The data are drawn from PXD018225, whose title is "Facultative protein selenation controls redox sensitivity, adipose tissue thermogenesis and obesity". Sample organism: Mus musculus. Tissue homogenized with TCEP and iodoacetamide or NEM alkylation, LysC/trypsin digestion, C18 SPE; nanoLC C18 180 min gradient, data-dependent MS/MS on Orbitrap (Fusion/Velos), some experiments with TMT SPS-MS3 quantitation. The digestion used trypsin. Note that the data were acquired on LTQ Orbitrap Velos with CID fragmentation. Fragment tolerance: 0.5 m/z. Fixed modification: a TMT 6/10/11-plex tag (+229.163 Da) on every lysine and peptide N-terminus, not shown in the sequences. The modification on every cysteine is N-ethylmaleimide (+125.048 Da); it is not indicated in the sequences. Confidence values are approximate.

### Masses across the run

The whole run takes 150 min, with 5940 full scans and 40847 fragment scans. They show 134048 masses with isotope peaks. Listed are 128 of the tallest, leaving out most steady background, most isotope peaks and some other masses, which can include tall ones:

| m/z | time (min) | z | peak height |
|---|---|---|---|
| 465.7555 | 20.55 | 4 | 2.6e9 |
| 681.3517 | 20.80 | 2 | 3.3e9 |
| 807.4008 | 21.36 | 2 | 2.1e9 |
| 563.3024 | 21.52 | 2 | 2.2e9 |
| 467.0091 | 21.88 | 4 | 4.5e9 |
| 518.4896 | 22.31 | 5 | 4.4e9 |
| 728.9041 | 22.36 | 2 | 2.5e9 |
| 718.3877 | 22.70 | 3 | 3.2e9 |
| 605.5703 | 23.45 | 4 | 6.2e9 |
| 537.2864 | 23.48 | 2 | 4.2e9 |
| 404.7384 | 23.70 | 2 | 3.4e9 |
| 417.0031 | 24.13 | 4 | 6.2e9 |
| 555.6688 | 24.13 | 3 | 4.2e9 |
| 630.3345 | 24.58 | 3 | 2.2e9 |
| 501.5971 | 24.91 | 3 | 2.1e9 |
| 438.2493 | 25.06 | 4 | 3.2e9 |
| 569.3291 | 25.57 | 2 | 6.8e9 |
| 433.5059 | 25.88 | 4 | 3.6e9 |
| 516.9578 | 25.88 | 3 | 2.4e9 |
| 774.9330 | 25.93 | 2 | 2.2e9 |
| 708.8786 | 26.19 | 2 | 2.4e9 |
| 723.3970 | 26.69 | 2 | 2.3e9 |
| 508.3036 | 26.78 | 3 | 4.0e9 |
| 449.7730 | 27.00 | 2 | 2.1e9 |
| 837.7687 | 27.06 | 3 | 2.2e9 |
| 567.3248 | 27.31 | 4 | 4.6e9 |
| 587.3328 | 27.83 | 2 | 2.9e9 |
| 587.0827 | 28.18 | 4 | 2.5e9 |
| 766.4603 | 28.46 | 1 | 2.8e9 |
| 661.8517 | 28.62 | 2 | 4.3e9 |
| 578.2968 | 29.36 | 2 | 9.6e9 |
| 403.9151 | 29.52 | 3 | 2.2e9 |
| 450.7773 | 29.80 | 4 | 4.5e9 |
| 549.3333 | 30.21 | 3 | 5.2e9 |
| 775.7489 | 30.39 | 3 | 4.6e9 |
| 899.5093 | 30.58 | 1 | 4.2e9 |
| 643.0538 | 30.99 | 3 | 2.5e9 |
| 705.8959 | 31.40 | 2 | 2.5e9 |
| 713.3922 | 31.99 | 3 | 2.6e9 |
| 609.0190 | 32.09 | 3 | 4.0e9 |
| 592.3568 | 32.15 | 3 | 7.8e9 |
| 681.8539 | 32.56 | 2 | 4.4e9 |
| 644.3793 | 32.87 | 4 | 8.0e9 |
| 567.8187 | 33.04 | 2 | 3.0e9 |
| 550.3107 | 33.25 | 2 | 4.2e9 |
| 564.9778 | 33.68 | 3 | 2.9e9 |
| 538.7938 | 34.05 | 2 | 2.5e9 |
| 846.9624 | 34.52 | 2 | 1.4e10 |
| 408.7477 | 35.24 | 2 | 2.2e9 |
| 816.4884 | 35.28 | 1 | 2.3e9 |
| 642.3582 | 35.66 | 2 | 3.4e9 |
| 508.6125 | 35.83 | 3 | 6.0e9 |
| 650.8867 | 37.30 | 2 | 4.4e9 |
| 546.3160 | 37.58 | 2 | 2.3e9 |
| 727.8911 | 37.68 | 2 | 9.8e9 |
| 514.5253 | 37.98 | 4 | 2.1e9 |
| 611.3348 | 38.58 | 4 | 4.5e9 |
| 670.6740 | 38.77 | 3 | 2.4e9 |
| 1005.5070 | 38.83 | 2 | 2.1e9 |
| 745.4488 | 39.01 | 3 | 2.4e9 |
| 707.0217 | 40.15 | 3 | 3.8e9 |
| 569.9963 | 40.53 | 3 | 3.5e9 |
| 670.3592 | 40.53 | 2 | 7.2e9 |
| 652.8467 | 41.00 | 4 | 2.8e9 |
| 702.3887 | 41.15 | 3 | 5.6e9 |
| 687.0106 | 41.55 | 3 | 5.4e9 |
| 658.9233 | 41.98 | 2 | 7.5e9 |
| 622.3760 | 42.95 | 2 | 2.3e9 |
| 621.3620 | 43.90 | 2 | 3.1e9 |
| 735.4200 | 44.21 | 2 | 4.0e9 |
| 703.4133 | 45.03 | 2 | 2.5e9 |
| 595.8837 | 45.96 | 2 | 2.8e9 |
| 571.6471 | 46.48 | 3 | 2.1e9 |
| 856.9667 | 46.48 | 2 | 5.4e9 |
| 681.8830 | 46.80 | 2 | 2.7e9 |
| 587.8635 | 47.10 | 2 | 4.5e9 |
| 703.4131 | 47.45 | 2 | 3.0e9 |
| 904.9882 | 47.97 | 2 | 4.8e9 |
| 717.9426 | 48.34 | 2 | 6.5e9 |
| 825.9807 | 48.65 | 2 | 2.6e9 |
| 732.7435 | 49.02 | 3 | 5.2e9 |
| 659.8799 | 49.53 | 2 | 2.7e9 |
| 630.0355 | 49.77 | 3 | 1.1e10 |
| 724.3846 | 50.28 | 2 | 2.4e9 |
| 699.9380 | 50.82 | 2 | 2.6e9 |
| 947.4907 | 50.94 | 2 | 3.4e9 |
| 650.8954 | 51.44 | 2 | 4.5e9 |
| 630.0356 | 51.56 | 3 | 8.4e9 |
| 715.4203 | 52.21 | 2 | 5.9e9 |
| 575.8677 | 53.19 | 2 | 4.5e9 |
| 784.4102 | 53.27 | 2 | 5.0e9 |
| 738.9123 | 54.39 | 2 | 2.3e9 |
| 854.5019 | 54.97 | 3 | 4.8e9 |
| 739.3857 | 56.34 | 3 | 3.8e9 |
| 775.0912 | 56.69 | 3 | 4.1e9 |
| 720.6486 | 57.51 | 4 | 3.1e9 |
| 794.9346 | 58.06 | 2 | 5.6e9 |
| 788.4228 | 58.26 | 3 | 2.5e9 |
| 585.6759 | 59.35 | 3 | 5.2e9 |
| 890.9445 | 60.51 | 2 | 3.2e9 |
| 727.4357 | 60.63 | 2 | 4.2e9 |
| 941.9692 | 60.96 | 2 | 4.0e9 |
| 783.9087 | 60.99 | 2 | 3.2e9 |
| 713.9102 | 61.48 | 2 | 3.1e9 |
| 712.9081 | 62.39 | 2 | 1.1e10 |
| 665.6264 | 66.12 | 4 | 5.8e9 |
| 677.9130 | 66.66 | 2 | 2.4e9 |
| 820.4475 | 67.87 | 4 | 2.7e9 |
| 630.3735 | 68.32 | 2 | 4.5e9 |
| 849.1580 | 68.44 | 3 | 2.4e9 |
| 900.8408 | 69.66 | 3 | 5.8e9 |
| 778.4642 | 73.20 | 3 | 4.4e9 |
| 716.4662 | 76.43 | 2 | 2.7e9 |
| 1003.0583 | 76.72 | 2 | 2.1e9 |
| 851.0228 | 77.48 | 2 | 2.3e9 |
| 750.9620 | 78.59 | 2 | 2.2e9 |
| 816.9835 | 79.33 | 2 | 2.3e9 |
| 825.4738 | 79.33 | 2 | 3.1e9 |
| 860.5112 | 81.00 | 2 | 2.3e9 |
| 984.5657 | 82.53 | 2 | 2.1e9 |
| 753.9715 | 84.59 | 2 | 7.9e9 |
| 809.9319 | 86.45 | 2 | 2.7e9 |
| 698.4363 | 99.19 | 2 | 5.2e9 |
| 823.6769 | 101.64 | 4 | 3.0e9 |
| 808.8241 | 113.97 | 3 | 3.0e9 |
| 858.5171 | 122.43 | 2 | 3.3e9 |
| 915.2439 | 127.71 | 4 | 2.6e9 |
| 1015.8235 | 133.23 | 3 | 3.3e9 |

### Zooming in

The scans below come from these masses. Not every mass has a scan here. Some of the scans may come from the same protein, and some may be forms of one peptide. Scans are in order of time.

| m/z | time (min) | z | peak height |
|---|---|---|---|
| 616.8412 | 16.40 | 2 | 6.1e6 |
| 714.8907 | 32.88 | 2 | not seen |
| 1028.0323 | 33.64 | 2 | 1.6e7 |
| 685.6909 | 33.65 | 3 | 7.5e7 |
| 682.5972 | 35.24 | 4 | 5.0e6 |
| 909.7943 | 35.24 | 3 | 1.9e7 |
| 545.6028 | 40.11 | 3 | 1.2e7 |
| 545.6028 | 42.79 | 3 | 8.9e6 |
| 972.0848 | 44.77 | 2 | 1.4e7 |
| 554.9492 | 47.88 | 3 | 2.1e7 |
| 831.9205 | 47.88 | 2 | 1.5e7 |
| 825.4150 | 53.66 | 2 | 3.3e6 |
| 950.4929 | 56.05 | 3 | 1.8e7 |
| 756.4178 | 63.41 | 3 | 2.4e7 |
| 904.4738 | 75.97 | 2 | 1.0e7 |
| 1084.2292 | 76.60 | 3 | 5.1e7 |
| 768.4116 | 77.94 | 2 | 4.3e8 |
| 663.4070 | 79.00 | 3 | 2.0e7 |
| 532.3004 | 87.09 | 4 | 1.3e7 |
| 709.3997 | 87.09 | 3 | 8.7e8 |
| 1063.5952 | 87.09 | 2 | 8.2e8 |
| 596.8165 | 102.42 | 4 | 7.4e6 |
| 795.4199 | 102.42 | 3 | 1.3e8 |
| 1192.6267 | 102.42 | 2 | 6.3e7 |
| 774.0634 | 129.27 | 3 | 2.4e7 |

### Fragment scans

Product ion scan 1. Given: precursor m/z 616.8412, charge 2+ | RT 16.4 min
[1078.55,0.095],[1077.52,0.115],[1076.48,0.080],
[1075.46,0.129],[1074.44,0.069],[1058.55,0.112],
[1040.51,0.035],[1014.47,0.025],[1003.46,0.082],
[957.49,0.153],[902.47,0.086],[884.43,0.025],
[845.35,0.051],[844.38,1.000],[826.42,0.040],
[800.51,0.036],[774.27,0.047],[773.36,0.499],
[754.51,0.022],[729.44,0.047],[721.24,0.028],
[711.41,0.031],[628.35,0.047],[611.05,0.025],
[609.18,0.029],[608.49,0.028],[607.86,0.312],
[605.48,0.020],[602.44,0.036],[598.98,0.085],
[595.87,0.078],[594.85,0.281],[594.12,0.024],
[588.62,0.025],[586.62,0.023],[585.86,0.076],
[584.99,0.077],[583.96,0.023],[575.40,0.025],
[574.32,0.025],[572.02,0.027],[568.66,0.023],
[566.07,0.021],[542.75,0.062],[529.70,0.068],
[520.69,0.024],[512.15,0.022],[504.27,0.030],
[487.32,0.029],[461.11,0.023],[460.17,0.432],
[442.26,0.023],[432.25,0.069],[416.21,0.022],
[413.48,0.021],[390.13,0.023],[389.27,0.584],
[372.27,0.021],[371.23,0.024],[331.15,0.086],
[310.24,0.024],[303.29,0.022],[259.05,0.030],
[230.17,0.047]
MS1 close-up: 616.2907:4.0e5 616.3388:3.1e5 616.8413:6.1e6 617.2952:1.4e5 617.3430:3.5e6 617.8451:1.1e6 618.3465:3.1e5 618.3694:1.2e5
Possible sequences: {"TEPATDLTR": 0.99}
Protein: Lanosterol synthase (Lss, Q8BLN5)
Ion assignments:
389.27 → y3
504.27 → y4
773.36 → y7
902.47 → y8
331.15 → b1
460.17 → b2
628.35 → b4
729.44 → b5
844.38 → b6
957.49 → b7
1058.55 → b8
371.23 → y3-H2O
487.32 → y4-NH3
884.43 → y8-H2O
442.26 → b2-H2O
711.41 → b5-H2O
826.42 → b6-H2O
1040.51 → b8-H2O
432.25 → a2
607.86 → prec-H2O(2+)
390.13 → y3+i
461.11 → b2+i
774.27 → y7+i
845.35 → b6+i

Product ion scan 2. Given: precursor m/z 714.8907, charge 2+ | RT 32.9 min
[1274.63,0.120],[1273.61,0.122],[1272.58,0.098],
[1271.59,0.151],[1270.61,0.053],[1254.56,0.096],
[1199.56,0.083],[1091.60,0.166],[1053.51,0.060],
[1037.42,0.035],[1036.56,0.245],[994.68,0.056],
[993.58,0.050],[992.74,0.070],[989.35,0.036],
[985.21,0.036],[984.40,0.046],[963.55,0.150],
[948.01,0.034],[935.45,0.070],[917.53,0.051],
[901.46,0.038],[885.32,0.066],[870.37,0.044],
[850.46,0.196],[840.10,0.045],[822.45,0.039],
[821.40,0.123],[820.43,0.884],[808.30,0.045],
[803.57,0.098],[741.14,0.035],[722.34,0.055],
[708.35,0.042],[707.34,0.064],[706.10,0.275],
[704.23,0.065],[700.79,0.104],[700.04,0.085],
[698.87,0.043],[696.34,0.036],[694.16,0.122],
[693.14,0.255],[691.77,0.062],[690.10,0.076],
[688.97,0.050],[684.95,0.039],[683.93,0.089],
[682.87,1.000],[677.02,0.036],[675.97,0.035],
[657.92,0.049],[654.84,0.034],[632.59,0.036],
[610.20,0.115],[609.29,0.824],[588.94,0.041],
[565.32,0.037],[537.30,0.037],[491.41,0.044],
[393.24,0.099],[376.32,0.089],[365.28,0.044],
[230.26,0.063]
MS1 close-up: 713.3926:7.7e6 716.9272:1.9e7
Possible sequences: {"YTDIQLQYR": 0.99}
Protein: Teneurin-4 (Tenm4, Q3UHK6)
Ion assignments:
820.43 → y6
935.45 → y7
1036.56 → y8
393.24 → b1
609.29 → b3
722.34 → b4
850.46 → b5
963.55 → b6
1091.60 → b7
1254.56 → b8
917.53 → y7-H2O
365.28 → a1
706.10 → prec-H2O(2+)
610.20 → b3+i
821.40 → y6+i
1037.42 → y8+i

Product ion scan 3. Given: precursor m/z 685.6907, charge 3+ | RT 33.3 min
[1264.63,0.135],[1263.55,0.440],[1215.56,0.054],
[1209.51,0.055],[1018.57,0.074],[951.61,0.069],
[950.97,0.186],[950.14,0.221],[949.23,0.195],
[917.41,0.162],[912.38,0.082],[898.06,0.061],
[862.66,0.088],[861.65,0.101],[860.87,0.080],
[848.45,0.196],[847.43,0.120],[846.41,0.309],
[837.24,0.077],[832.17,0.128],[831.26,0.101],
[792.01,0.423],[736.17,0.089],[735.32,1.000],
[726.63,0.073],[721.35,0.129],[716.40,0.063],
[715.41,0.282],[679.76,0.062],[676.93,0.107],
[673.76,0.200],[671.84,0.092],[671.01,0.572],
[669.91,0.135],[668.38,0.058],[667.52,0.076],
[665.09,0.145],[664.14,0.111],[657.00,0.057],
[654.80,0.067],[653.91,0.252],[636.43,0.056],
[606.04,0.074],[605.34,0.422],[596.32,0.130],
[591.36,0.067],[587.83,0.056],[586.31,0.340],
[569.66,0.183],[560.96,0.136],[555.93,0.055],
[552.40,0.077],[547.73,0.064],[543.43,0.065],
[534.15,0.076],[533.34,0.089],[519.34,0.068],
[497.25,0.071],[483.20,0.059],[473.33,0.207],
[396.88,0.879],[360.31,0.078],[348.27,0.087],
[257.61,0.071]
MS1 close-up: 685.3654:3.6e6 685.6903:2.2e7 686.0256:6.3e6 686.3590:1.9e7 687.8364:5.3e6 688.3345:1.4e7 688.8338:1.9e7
Possible sequences: {"QRYDGSTTAMEILQGR": 0.99}
Protein: WW domain-containing oxidoreductase (Wwox, Q91WL8)
Ion assignments:
473.33 → y4
586.31 → y5
715.41 → y6
846.41 → y7
917.41 → y8
1018.57 → y9
1263.55 → y12
257.61 → b2(2+)
396.88 → b4(2+)
519.34 → b7(2+)
569.66 → b8(2+)
1209.51 → b9
605.34 → b9(2+)
671.01 → b10(2+)
735.32 → b11(2+)
792.01 → b12(2+)
848.45 → b13(2+)
912.38 → b14(2+)
497.25 → b2-NH3
596.32 → b9-H2O(2+)
679.76 → prec-H2O(3+)
716.40 → y6+i
847.43 → y7+i
1264.63 → y12+i

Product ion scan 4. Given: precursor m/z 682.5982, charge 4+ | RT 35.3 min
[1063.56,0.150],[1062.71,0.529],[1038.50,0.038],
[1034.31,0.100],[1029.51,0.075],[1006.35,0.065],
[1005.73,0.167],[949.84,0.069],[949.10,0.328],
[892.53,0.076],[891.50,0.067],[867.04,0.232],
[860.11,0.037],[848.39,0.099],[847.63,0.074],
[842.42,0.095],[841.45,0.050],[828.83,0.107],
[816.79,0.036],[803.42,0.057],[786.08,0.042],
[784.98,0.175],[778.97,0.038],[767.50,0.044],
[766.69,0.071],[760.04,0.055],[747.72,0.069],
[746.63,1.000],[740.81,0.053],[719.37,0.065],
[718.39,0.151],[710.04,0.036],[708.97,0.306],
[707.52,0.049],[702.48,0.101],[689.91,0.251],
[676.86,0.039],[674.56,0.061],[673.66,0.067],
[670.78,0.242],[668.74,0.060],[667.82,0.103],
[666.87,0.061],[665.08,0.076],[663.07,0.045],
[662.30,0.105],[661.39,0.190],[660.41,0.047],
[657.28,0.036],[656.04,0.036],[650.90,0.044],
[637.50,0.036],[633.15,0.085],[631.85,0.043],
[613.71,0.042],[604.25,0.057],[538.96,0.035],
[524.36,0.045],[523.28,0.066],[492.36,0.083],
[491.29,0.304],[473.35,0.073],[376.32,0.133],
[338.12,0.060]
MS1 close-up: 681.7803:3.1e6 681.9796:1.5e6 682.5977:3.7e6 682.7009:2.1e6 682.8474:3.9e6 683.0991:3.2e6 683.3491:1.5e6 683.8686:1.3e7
Possible sequences: {"AM[+15.9949]EVDERPTEQYSDIGGLDK": 0.95}
Protein: 26S proteasome regulatory subunit 6A (Psmc3, O88685)
Ion assignments:
376.32 → y1
491.29 → y2
604.25 → y3
661.39 → y4
718.39 → y5
702.48 → b10(2+)
848.39 → b12(2+)
891.50 → b13(2+)
949.10 → b14(2+)
1005.73 → b15(2+)
1034.31 → b16(2+)
1062.71 → b17(2+)
492.36 → y2+i
662.30 → y4+i
719.37 → y5+i

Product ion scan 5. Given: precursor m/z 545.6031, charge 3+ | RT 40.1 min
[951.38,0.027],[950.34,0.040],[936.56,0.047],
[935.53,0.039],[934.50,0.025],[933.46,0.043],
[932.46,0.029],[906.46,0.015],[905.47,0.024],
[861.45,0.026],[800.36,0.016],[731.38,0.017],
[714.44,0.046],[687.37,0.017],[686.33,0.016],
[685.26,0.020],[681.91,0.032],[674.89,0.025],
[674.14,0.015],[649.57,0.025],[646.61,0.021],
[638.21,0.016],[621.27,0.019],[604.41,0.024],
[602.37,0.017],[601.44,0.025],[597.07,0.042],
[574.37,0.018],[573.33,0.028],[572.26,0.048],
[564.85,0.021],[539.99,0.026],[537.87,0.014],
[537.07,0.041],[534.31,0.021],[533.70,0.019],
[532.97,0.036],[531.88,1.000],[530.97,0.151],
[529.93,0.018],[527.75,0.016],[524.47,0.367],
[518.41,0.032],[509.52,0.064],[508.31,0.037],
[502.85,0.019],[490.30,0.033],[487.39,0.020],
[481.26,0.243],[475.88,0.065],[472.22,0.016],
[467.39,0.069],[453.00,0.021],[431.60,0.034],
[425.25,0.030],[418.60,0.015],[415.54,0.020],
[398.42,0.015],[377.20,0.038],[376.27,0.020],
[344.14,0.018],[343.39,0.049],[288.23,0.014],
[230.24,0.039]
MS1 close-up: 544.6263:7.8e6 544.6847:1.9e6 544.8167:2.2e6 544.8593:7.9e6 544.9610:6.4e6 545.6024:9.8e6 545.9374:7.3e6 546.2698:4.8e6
Possible sequences: {"CDVYDIM[+15.9949]HLR": 0.99}
Protein: NADH dehydrogenase [ubiquinone] 1 alpha subcomplex subunit 9, mitochondrial (Ndufa9, Q9DC69)
Ion assignments:
425.25 → y3
572.26 → y4
685.26 → y5
343.39 → y5(2+)
531.88 → y8(2+)
950.34 → b5
951.38 → b5+i

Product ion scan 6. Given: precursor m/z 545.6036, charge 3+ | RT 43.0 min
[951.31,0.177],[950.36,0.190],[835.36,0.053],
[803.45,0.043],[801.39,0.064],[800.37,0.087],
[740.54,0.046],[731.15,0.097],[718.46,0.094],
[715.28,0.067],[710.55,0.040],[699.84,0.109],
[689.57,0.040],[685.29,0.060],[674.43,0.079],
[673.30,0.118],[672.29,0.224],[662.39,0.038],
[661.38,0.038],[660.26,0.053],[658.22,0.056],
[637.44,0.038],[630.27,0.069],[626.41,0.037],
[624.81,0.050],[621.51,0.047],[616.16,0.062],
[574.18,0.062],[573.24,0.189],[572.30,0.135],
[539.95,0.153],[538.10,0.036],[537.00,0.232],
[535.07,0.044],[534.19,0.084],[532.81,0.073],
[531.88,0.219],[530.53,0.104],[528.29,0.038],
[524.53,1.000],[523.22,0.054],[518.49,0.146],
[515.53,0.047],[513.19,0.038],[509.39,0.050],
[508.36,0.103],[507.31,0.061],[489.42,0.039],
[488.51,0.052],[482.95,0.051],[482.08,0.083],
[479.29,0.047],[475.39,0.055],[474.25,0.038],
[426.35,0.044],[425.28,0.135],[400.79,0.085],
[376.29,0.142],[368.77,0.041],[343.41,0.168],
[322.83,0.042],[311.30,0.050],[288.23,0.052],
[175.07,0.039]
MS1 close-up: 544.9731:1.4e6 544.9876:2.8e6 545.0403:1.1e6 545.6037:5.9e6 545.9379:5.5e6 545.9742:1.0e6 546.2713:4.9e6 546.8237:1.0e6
The same precursor as scan 5, but 3 min later. Recurring here: that scan's b5, y3, y4, y5, y5(2+) and y8(2+).
Possible sequences: {"CDVYDIM[+15.9949]HLR": 0.99}
Protein: NADH dehydrogenase [ubiquinone] 1 alpha subcomplex subunit 9, mitochondrial (Ndufa9, Q9DC69)
Ion assignments:
175.07 → y1
288.23 → y2
425.28 → y3
572.30 → y4
685.29 → y5
343.41 → y5(2+)
800.37 → y6
400.79 → y6(2+)
482.08 → y7(2+)
531.88 → y8(2+)
573.24 → b2
672.29 → b3
835.36 → b4
950.36 → b5
731.15 → b9(2+)
539.95 → prec-H2O(3+)
426.35 → y3+i
574.18 → b2+i
673.30 → b3+i

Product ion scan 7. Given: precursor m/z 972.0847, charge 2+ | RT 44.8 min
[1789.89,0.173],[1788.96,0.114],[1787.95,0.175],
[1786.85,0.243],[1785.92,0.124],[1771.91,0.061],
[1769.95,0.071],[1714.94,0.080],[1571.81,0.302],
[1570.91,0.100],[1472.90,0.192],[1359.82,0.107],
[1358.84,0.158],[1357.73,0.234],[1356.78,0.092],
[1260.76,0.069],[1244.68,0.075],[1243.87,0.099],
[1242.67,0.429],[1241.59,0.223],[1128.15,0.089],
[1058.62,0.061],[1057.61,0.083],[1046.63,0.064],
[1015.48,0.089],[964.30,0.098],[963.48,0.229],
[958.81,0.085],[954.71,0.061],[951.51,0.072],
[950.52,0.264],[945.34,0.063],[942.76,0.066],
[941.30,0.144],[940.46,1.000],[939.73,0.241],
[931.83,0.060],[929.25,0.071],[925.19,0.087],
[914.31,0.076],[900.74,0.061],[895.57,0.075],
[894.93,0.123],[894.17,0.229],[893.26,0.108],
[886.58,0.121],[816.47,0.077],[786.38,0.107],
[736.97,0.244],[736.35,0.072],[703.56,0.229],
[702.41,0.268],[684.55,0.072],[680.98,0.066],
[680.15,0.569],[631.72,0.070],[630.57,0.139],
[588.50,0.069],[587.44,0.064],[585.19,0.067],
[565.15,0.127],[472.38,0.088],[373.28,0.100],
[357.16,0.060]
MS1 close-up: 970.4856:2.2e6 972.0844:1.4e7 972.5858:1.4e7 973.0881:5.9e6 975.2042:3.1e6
Possible sequences: {"KDNIQAMVIVPTR": 0.99}
Protein: Probable ATP-dependent RNA helicase DDX6 (Ddx6, P54823)
Ion assignments:
373.28 → y3
472.38 → y4
585.19 → y5
886.58 → y8
1241.59 → y11
1356.78 → y12
587.44 → b1
702.41 → b2
816.47 → b3
1057.61 → b5
565.15 → b6(2+)
630.57 → b7(2+)
680.15 → b8(2+)
1570.91 → b10
1242.67 → b7-NH3
1058.62 → b5+i

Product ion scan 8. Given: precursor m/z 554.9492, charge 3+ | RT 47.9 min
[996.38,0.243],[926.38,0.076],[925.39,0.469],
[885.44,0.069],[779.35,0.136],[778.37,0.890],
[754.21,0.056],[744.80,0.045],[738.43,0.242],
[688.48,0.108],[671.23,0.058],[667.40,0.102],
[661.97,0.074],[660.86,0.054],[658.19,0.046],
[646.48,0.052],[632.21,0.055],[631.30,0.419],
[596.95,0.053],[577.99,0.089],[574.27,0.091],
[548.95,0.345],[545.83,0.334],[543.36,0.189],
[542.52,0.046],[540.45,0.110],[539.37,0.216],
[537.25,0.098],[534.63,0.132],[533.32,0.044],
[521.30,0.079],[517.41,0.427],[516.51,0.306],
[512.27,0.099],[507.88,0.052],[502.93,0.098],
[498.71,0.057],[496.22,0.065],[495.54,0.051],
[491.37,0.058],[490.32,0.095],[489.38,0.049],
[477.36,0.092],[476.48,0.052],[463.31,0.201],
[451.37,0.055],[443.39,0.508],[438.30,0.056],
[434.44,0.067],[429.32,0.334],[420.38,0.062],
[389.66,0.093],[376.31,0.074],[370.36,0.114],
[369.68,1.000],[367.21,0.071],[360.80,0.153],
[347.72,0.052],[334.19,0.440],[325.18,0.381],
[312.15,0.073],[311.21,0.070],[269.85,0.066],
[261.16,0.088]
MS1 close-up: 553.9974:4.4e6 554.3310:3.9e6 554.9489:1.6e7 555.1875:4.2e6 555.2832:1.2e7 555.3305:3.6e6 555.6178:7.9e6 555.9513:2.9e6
Possible sequences: {"HATQAFFDCLR": 0.99}
Protein: Dehydrogenase/reductase SDR family member 7B (Dhrs7b, Q99J47)
Ion assignments:
631.30 → y4
778.37 → y5
389.66 → y5(2+)
925.39 → y6
463.31 → y6(2+)
996.38 → y7
498.71 → y7(2+)
367.21 → b1
438.30 → b2
539.37 → b3
667.40 → b4
334.19 → b4(2+)
738.43 → b5
369.68 → b5(2+)
885.44 → b6
443.39 → b6(2+)
574.27 → b8(2+)
688.48 → b9(2+)
744.80 → b10(2+)
521.30 → b3-H2O
360.80 → b5-H2O(2+)
516.51 → b7(2+) or y3
548.95 → prec-H2O(3+)
632.21 → y4+i
779.35 → y5+i
926.38 → y6+i

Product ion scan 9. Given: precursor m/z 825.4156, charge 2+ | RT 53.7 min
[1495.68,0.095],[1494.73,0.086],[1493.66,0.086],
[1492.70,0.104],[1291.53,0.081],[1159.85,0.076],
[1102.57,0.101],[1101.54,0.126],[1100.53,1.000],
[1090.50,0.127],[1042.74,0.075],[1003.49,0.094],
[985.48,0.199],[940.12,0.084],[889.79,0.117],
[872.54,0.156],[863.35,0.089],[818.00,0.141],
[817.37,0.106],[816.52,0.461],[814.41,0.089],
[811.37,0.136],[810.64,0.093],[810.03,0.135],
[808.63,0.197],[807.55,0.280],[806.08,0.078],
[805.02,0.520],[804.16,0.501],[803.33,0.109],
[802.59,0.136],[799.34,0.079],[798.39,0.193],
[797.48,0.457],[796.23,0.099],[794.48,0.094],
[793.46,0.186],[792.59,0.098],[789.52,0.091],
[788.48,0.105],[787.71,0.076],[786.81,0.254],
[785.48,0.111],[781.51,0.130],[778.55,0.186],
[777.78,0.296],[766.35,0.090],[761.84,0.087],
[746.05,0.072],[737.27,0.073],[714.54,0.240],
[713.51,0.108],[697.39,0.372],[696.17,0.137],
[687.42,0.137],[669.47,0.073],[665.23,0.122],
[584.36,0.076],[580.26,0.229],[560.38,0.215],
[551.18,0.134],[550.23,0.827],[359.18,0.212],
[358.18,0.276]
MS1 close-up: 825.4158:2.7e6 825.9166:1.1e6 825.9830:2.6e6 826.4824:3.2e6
Possible sequences: {"ETLNQGLDFCR": 0.99}
Protein: Lanosterol synthase (Lss, Q8BLN5)
Ion assignments:
550.23 → y3
665.23 → y4
1291.53 → y10
359.18 → b1
687.42 → b4
872.54 → b6
985.48 → b7
1100.53 → b8
669.47 → b4-H2O
797.48 → b5-H2O
816.52 → prec-H2O(2+)
551.18 → y3+i
1101.54 → b8+i

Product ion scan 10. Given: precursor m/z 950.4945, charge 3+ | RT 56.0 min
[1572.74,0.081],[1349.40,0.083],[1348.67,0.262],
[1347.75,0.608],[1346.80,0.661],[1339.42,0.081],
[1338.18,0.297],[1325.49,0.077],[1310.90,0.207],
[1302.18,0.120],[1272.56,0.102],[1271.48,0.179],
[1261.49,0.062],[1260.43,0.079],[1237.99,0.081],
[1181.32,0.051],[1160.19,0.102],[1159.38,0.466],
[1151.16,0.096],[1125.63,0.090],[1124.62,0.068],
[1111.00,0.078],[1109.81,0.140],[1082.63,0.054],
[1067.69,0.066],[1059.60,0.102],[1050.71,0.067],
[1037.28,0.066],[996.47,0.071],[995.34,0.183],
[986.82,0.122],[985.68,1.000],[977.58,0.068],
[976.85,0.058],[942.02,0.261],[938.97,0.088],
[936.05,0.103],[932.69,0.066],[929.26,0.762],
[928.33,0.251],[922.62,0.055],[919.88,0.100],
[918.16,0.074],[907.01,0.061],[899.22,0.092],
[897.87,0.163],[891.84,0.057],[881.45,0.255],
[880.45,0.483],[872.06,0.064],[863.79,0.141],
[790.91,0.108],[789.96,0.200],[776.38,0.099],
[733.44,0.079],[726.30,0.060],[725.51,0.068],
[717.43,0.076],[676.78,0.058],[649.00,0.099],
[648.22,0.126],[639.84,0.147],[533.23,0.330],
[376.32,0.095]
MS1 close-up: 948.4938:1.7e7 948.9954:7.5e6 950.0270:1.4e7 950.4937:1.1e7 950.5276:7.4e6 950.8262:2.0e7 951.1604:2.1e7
Possible sequences: {"TSDVTSTKGNEFEDYCLK": 0.99}
Protein: Probable ATP-dependent RNA helicase DDX6 (Ddx6, P54823)
Ion assignments:
376.32 → y1
717.43 → y3
880.45 → y4
995.34 → y5
1124.62 → y6
1271.48 → y7
1109.81 → y14(2+)
1159.38 → y15(2+)
533.23 → b3
733.44 → b5
639.84 → b8(2+)
725.51 → b10(2+)
789.96 → b11(2+)
863.79 → b12(2+)
928.33 → b13(2+)
985.68 → b14(2+)
1181.32 → b16(2+)
1237.99 → b17(2+)
881.45 → y4+i
996.47 → y5+i
1272.56 → y7+i

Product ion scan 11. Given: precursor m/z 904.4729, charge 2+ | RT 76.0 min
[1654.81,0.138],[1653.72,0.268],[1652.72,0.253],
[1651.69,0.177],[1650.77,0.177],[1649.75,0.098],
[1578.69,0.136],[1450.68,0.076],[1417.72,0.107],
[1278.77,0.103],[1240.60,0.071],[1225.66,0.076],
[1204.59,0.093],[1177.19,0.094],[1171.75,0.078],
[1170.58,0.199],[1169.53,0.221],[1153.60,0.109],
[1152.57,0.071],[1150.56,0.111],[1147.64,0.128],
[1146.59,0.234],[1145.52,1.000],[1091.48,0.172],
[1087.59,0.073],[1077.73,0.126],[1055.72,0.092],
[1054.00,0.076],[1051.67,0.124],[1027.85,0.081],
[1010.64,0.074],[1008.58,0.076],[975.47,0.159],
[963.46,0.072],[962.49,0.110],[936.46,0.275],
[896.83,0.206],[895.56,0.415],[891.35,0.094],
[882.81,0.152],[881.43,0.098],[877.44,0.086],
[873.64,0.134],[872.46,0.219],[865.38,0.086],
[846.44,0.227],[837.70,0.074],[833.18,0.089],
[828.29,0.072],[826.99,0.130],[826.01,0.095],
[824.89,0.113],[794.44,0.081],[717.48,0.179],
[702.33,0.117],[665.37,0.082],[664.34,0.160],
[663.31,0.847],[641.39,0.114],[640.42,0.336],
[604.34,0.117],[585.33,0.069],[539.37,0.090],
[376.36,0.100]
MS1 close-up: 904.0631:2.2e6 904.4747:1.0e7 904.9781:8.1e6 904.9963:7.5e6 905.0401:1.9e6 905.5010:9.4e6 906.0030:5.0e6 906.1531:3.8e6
Possible sequences: {"GFNDGLEELCK": 0.99}
Protein: Exocyst complex component 7 (Exoc7, O35250)
Ion assignments:
376.36 → y1
604.34 → y2
717.48 → y3
846.44 → y4
975.47 → y5
1145.52 → y7
663.31 → b4
962.49 → b7
1091.48 → b8
1204.59 → b9
828.29 → y4-H2O
702.33 → b5-H2O
895.56 → prec-H2O(2+)
664.34 → b4+i
963.46 → b7+i
1146.59 → y7+i

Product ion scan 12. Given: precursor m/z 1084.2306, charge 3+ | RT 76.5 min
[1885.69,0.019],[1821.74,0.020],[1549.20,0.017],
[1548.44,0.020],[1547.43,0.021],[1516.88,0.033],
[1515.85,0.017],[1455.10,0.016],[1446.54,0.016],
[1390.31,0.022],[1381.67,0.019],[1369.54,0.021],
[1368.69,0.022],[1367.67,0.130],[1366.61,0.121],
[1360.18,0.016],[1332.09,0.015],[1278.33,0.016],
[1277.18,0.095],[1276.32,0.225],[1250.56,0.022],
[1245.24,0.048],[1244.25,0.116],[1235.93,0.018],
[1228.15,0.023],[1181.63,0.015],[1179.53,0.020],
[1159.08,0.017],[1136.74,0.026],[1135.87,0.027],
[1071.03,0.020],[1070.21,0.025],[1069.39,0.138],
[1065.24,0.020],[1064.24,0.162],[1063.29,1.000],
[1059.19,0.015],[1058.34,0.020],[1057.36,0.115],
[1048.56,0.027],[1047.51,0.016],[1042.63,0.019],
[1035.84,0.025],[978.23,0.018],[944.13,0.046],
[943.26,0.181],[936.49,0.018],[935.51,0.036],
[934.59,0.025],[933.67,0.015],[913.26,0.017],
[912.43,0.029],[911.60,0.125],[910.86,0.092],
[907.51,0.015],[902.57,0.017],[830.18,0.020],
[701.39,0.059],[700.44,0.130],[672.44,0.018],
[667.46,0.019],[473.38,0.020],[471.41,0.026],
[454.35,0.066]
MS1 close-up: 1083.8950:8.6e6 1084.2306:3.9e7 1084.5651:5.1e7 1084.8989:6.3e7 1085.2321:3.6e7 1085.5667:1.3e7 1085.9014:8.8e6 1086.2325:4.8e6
Possible sequences: {"LQTQPPSLSGQPPM[+15.9949]YSGTLDCFRK": 0.90}
Protein: Mitochondrial carnitine/acylcarnitine carrier protein (Slc25a20, Q9Z2Z6)
Ion assignments:
943.26 → y13(2+)
1035.84 → y15(2+)
1179.53 → y18(2+)
1276.32 → y20(2+)
471.41 → b2
700.44 → b4
1366.61 → b11
701.39 → b4+i
1367.67 → b11+i

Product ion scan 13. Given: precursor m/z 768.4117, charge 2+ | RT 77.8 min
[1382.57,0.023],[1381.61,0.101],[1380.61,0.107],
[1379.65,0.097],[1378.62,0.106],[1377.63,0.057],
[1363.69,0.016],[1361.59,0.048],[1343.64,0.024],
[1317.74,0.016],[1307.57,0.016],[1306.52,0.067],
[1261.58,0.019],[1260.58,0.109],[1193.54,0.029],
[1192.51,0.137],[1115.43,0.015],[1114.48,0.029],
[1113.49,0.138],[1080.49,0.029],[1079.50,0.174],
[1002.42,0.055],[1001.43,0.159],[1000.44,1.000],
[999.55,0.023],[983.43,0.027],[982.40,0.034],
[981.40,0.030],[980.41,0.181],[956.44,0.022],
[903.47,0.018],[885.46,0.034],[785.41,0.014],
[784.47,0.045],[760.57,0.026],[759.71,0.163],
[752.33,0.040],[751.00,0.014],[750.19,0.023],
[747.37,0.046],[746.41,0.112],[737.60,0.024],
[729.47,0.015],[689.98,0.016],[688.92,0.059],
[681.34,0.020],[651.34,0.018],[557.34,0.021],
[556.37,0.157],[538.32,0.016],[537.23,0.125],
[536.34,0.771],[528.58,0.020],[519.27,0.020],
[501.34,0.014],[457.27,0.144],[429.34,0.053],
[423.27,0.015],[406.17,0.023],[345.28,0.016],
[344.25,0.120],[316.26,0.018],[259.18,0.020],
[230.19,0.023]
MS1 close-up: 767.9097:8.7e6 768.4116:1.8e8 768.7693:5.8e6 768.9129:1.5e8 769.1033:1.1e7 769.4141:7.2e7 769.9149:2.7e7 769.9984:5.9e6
Possible sequences: {"NLVCTDLFTR": 0.99}
Protein: Probable ATP-dependent RNA helicase DDX6 (Ddx6, P54823)
Ion assignments:
423.27 → y3
536.34 → y4
752.33 → y6
980.41 → y7
1079.50 → y8
1192.51 → y9
344.25 → b1
457.27 → b2
556.37 → b3
784.47 → b4
885.46 → b5
1000.44 → b6
1113.49 → b7
1260.58 → b8
1361.59 → b9
406.17 → y3-NH3
519.27 → y4-NH3
982.40 → b6-H2O
1343.64 → b9-H2O
429.34 → a2
537.23 → y4+i
557.34 → b3+i
785.41 → b4+i
981.40 → y7+i
1001.43 → b6+i
1080.49 → y8+i
1114.48 → b7+i
1193.54 → y9+i
1261.58 → b8+i

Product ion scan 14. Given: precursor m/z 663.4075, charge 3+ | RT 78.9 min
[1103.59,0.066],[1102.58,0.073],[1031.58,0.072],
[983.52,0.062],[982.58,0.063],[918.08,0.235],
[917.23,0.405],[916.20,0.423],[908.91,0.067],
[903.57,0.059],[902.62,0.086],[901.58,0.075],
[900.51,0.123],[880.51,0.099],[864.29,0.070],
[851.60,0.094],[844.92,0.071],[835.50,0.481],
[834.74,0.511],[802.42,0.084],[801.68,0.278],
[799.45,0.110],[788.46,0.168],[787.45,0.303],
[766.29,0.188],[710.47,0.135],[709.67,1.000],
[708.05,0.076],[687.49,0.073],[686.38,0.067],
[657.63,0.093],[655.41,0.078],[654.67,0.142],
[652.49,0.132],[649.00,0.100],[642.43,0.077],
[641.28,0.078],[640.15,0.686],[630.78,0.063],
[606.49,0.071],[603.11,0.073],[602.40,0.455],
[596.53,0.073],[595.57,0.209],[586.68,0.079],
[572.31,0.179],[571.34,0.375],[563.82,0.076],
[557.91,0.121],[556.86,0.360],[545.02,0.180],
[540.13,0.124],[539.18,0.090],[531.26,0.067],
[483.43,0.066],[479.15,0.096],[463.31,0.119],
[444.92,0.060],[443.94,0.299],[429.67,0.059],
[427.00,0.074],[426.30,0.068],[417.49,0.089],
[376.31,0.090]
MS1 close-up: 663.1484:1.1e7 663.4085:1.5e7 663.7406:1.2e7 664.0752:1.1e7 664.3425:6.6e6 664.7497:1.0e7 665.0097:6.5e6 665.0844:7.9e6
Possible sequences: {"AKVEAMTLDLAVLR": 0.99}
Protein: WW domain-containing oxidoreductase (Wwox, Q91WL8)
Ion assignments:
571.34 → y5
686.38 → y6
799.45 → y7
900.51 → y8
1031.58 → y9
1102.58 → y10
443.94 → b4(2+)
545.02 → b6(2+)
595.57 → b7(2+)
709.67 → b9(2+)
766.29 → b10(2+)
801.68 → b11(2+)
572.31 → y5+i
901.58 → y8+i

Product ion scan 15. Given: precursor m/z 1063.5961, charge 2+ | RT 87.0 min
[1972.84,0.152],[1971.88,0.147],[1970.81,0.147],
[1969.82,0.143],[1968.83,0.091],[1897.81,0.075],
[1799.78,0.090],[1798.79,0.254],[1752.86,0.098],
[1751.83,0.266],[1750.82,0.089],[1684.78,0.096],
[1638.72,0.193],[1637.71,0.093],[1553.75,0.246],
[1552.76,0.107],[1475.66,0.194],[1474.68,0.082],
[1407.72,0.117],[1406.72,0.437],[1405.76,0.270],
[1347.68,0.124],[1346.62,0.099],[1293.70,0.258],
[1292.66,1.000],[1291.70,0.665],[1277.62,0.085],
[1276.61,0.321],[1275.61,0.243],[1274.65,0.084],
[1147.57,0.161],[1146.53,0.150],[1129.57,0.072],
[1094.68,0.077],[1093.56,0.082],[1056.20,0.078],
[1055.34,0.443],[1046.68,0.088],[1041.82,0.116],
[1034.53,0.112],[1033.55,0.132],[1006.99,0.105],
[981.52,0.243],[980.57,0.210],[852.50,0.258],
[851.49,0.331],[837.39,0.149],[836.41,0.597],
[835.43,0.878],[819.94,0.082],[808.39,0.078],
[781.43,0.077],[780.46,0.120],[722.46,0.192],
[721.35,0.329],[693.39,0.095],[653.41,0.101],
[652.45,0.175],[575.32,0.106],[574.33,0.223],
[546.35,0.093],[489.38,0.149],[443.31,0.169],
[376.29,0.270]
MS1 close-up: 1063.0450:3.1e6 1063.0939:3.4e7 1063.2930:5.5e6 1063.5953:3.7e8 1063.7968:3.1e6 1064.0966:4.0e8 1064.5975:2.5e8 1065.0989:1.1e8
Possible sequences: {"VNMFNPTLEAQYIK": 0.99}
Protein: Lactadherin (Mfge8, P21956)
Ion assignments:
376.29 → y1
489.38 → y2
652.45 → y3
780.46 → y4
851.49 → y5
980.57 → y6
1093.56 → y7
1291.70 → y9
1405.76 → y10
1552.76 → y11
443.31 → b2
574.33 → b3
721.35 → b4
835.43 → b5
1033.55 → b7
1146.53 → b8
1275.61 → b9
1346.62 → b10
1474.68 → b11
1637.71 → b12
1750.82 → b13
1274.65 → y9-NH3
1129.57 → b8-NH3
546.35 → a3
693.39 → a4
575.32 → b3+i
722.46 → b4+i
781.43 → y4+i
836.41 → b5+i

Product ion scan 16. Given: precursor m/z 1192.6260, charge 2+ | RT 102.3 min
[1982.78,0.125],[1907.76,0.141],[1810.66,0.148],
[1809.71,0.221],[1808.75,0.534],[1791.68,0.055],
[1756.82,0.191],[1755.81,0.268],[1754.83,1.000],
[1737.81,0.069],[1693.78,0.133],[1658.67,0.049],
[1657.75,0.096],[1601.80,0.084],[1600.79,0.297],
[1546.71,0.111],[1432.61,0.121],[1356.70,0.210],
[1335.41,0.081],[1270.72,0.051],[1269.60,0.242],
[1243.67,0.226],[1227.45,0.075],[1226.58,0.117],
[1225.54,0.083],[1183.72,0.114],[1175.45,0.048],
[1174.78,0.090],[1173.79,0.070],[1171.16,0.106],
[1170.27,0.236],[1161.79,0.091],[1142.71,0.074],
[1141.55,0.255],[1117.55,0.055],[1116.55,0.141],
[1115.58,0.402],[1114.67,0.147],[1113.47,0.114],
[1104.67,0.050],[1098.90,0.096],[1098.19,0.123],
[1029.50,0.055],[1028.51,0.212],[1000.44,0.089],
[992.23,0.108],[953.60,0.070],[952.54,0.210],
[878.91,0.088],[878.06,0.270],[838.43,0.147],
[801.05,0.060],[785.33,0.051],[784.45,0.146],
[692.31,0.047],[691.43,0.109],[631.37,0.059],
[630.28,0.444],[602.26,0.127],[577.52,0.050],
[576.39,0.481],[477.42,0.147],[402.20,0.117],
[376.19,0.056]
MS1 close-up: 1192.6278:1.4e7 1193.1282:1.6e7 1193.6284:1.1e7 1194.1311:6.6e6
Possible sequences: {"TACPGPFLQYNFDVTK": 0.99}
Protein: Acetyl-coenzyme A synthetase, cytoplasmic (Acss2, Q9QXG4)
Ion assignments:
376.19 → y1
477.42 → y2
576.39 → y3
691.43 → y4
838.43 → y5
952.54 → y6
1115.58 → y7
1243.67 → y8
1356.70 → y9
1600.79 → y11
801.05 → y11(2+)
1657.75 → y12
1754.83 → y13
878.06 → y13(2+)
992.23 → y14(2+)
402.20 → b2
630.28 → b3
784.45 → b5
1028.51 → b7
1141.55 → b8
1269.60 → b9
1432.61 → b10
1546.71 → b11
1693.78 → b12
1808.75 → b13
1907.76 → b14
1225.54 → y8-H2O
1226.58 → y8-NH3
1737.81 → y13-NH3
1791.68 → b13-NH3
602.26 → a3
1000.44 → a7
1183.72 → prec-H2O(2+)
577.52 → y3+i
631.37 → b3+i
692.31 → y4+i
785.33 → b5+i
953.60 → y6+i
1029.50 → b7+i
1116.55 → y7+i
1142.71 → b8+i
1227.45 → y8-NH3+i
1270.72 → b9+i
1601.80 → y11+i
1658.67 → y12+i
1755.81 → y13+i
1809.71 → b13+i

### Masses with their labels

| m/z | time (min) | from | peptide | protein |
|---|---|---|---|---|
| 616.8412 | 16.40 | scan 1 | TEPATDLTR | Lss |
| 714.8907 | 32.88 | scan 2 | YTDIQLQYR | Tenm4 |
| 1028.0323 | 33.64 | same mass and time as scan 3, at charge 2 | QRYDGSTTAMEILQGR | Wwox |
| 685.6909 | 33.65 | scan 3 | QRYDGSTTAMEILQGR | Wwox |
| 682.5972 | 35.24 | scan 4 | AM[+15.9949]EVDERPTEQYSDIGGLDK | Psmc3 |
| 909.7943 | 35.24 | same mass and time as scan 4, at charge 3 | AM[+15.9949]EVDERPTEQYSDIGGLDK | Psmc3 |
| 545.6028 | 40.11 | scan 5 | CDVYDIM[+15.9949]HLR | Ndufa9 |
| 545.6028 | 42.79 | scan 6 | CDVYDIM[+15.9949]HLR | Ndufa9 |
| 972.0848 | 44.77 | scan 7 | KDNIQAMVIVPTR | Ddx6 |
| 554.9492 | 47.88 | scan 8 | HATQAFFDCLR | Dhrs7b |
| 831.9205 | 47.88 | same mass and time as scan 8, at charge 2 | HATQAFFDCLR | Dhrs7b |
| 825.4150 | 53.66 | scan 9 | ETLNQGLDFCR | Lss |
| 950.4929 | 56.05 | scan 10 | TSDVTSTKGNEFEDYCLK | Ddx6 |
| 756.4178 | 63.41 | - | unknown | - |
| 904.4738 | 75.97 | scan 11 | GFNDGLEELCK | Exoc7 |
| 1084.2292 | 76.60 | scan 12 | LQTQPPSLSGQPPM[+15.9949]YSGTLDCFRK | Slc25a20 |
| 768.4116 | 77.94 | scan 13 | NLVCTDLFTR | Ddx6 |
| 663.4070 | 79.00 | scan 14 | AKVEAMTLDLAVLR | Wwox |
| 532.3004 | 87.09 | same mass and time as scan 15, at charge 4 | VNMFNPTLEAQYIK | Mfge8 |
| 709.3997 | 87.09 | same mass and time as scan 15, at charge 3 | VNMFNPTLEAQYIK | Mfge8 |
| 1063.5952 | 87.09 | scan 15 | VNMFNPTLEAQYIK | Mfge8 |
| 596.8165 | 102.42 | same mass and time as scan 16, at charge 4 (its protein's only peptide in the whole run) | TACPGPFLQYNFDVTK | Acss2 (rests on one peptide) |
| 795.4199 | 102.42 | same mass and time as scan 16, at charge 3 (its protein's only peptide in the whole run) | TACPGPFLQYNFDVTK | Acss2 (rests on one peptide) |
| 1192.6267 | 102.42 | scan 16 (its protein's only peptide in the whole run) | TACPGPFLQYNFDVTK | Acss2 (rests on one peptide) |
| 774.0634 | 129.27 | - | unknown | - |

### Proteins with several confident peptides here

- Scans 1 and 9: 2 peptides of Lanosterol synthase (Lss, Q8BLN5). These scans cover residues 16-24 and 559-569 of its 733 residues.
- Scans 3 and 14: 2 peptides of WW domain-containing oxidoreductase (Wwox, Q91WL8). These scans cover residues 105-120 and 175-188 of its 414 residues.
- Scans 7, 10 and 13: 3 peptides of Probable ATP-dependent RNA helicase DDX6 (Ddx6, P54823). These scans cover residues 87-104, 162-174 and 387-396 of its 483 residues.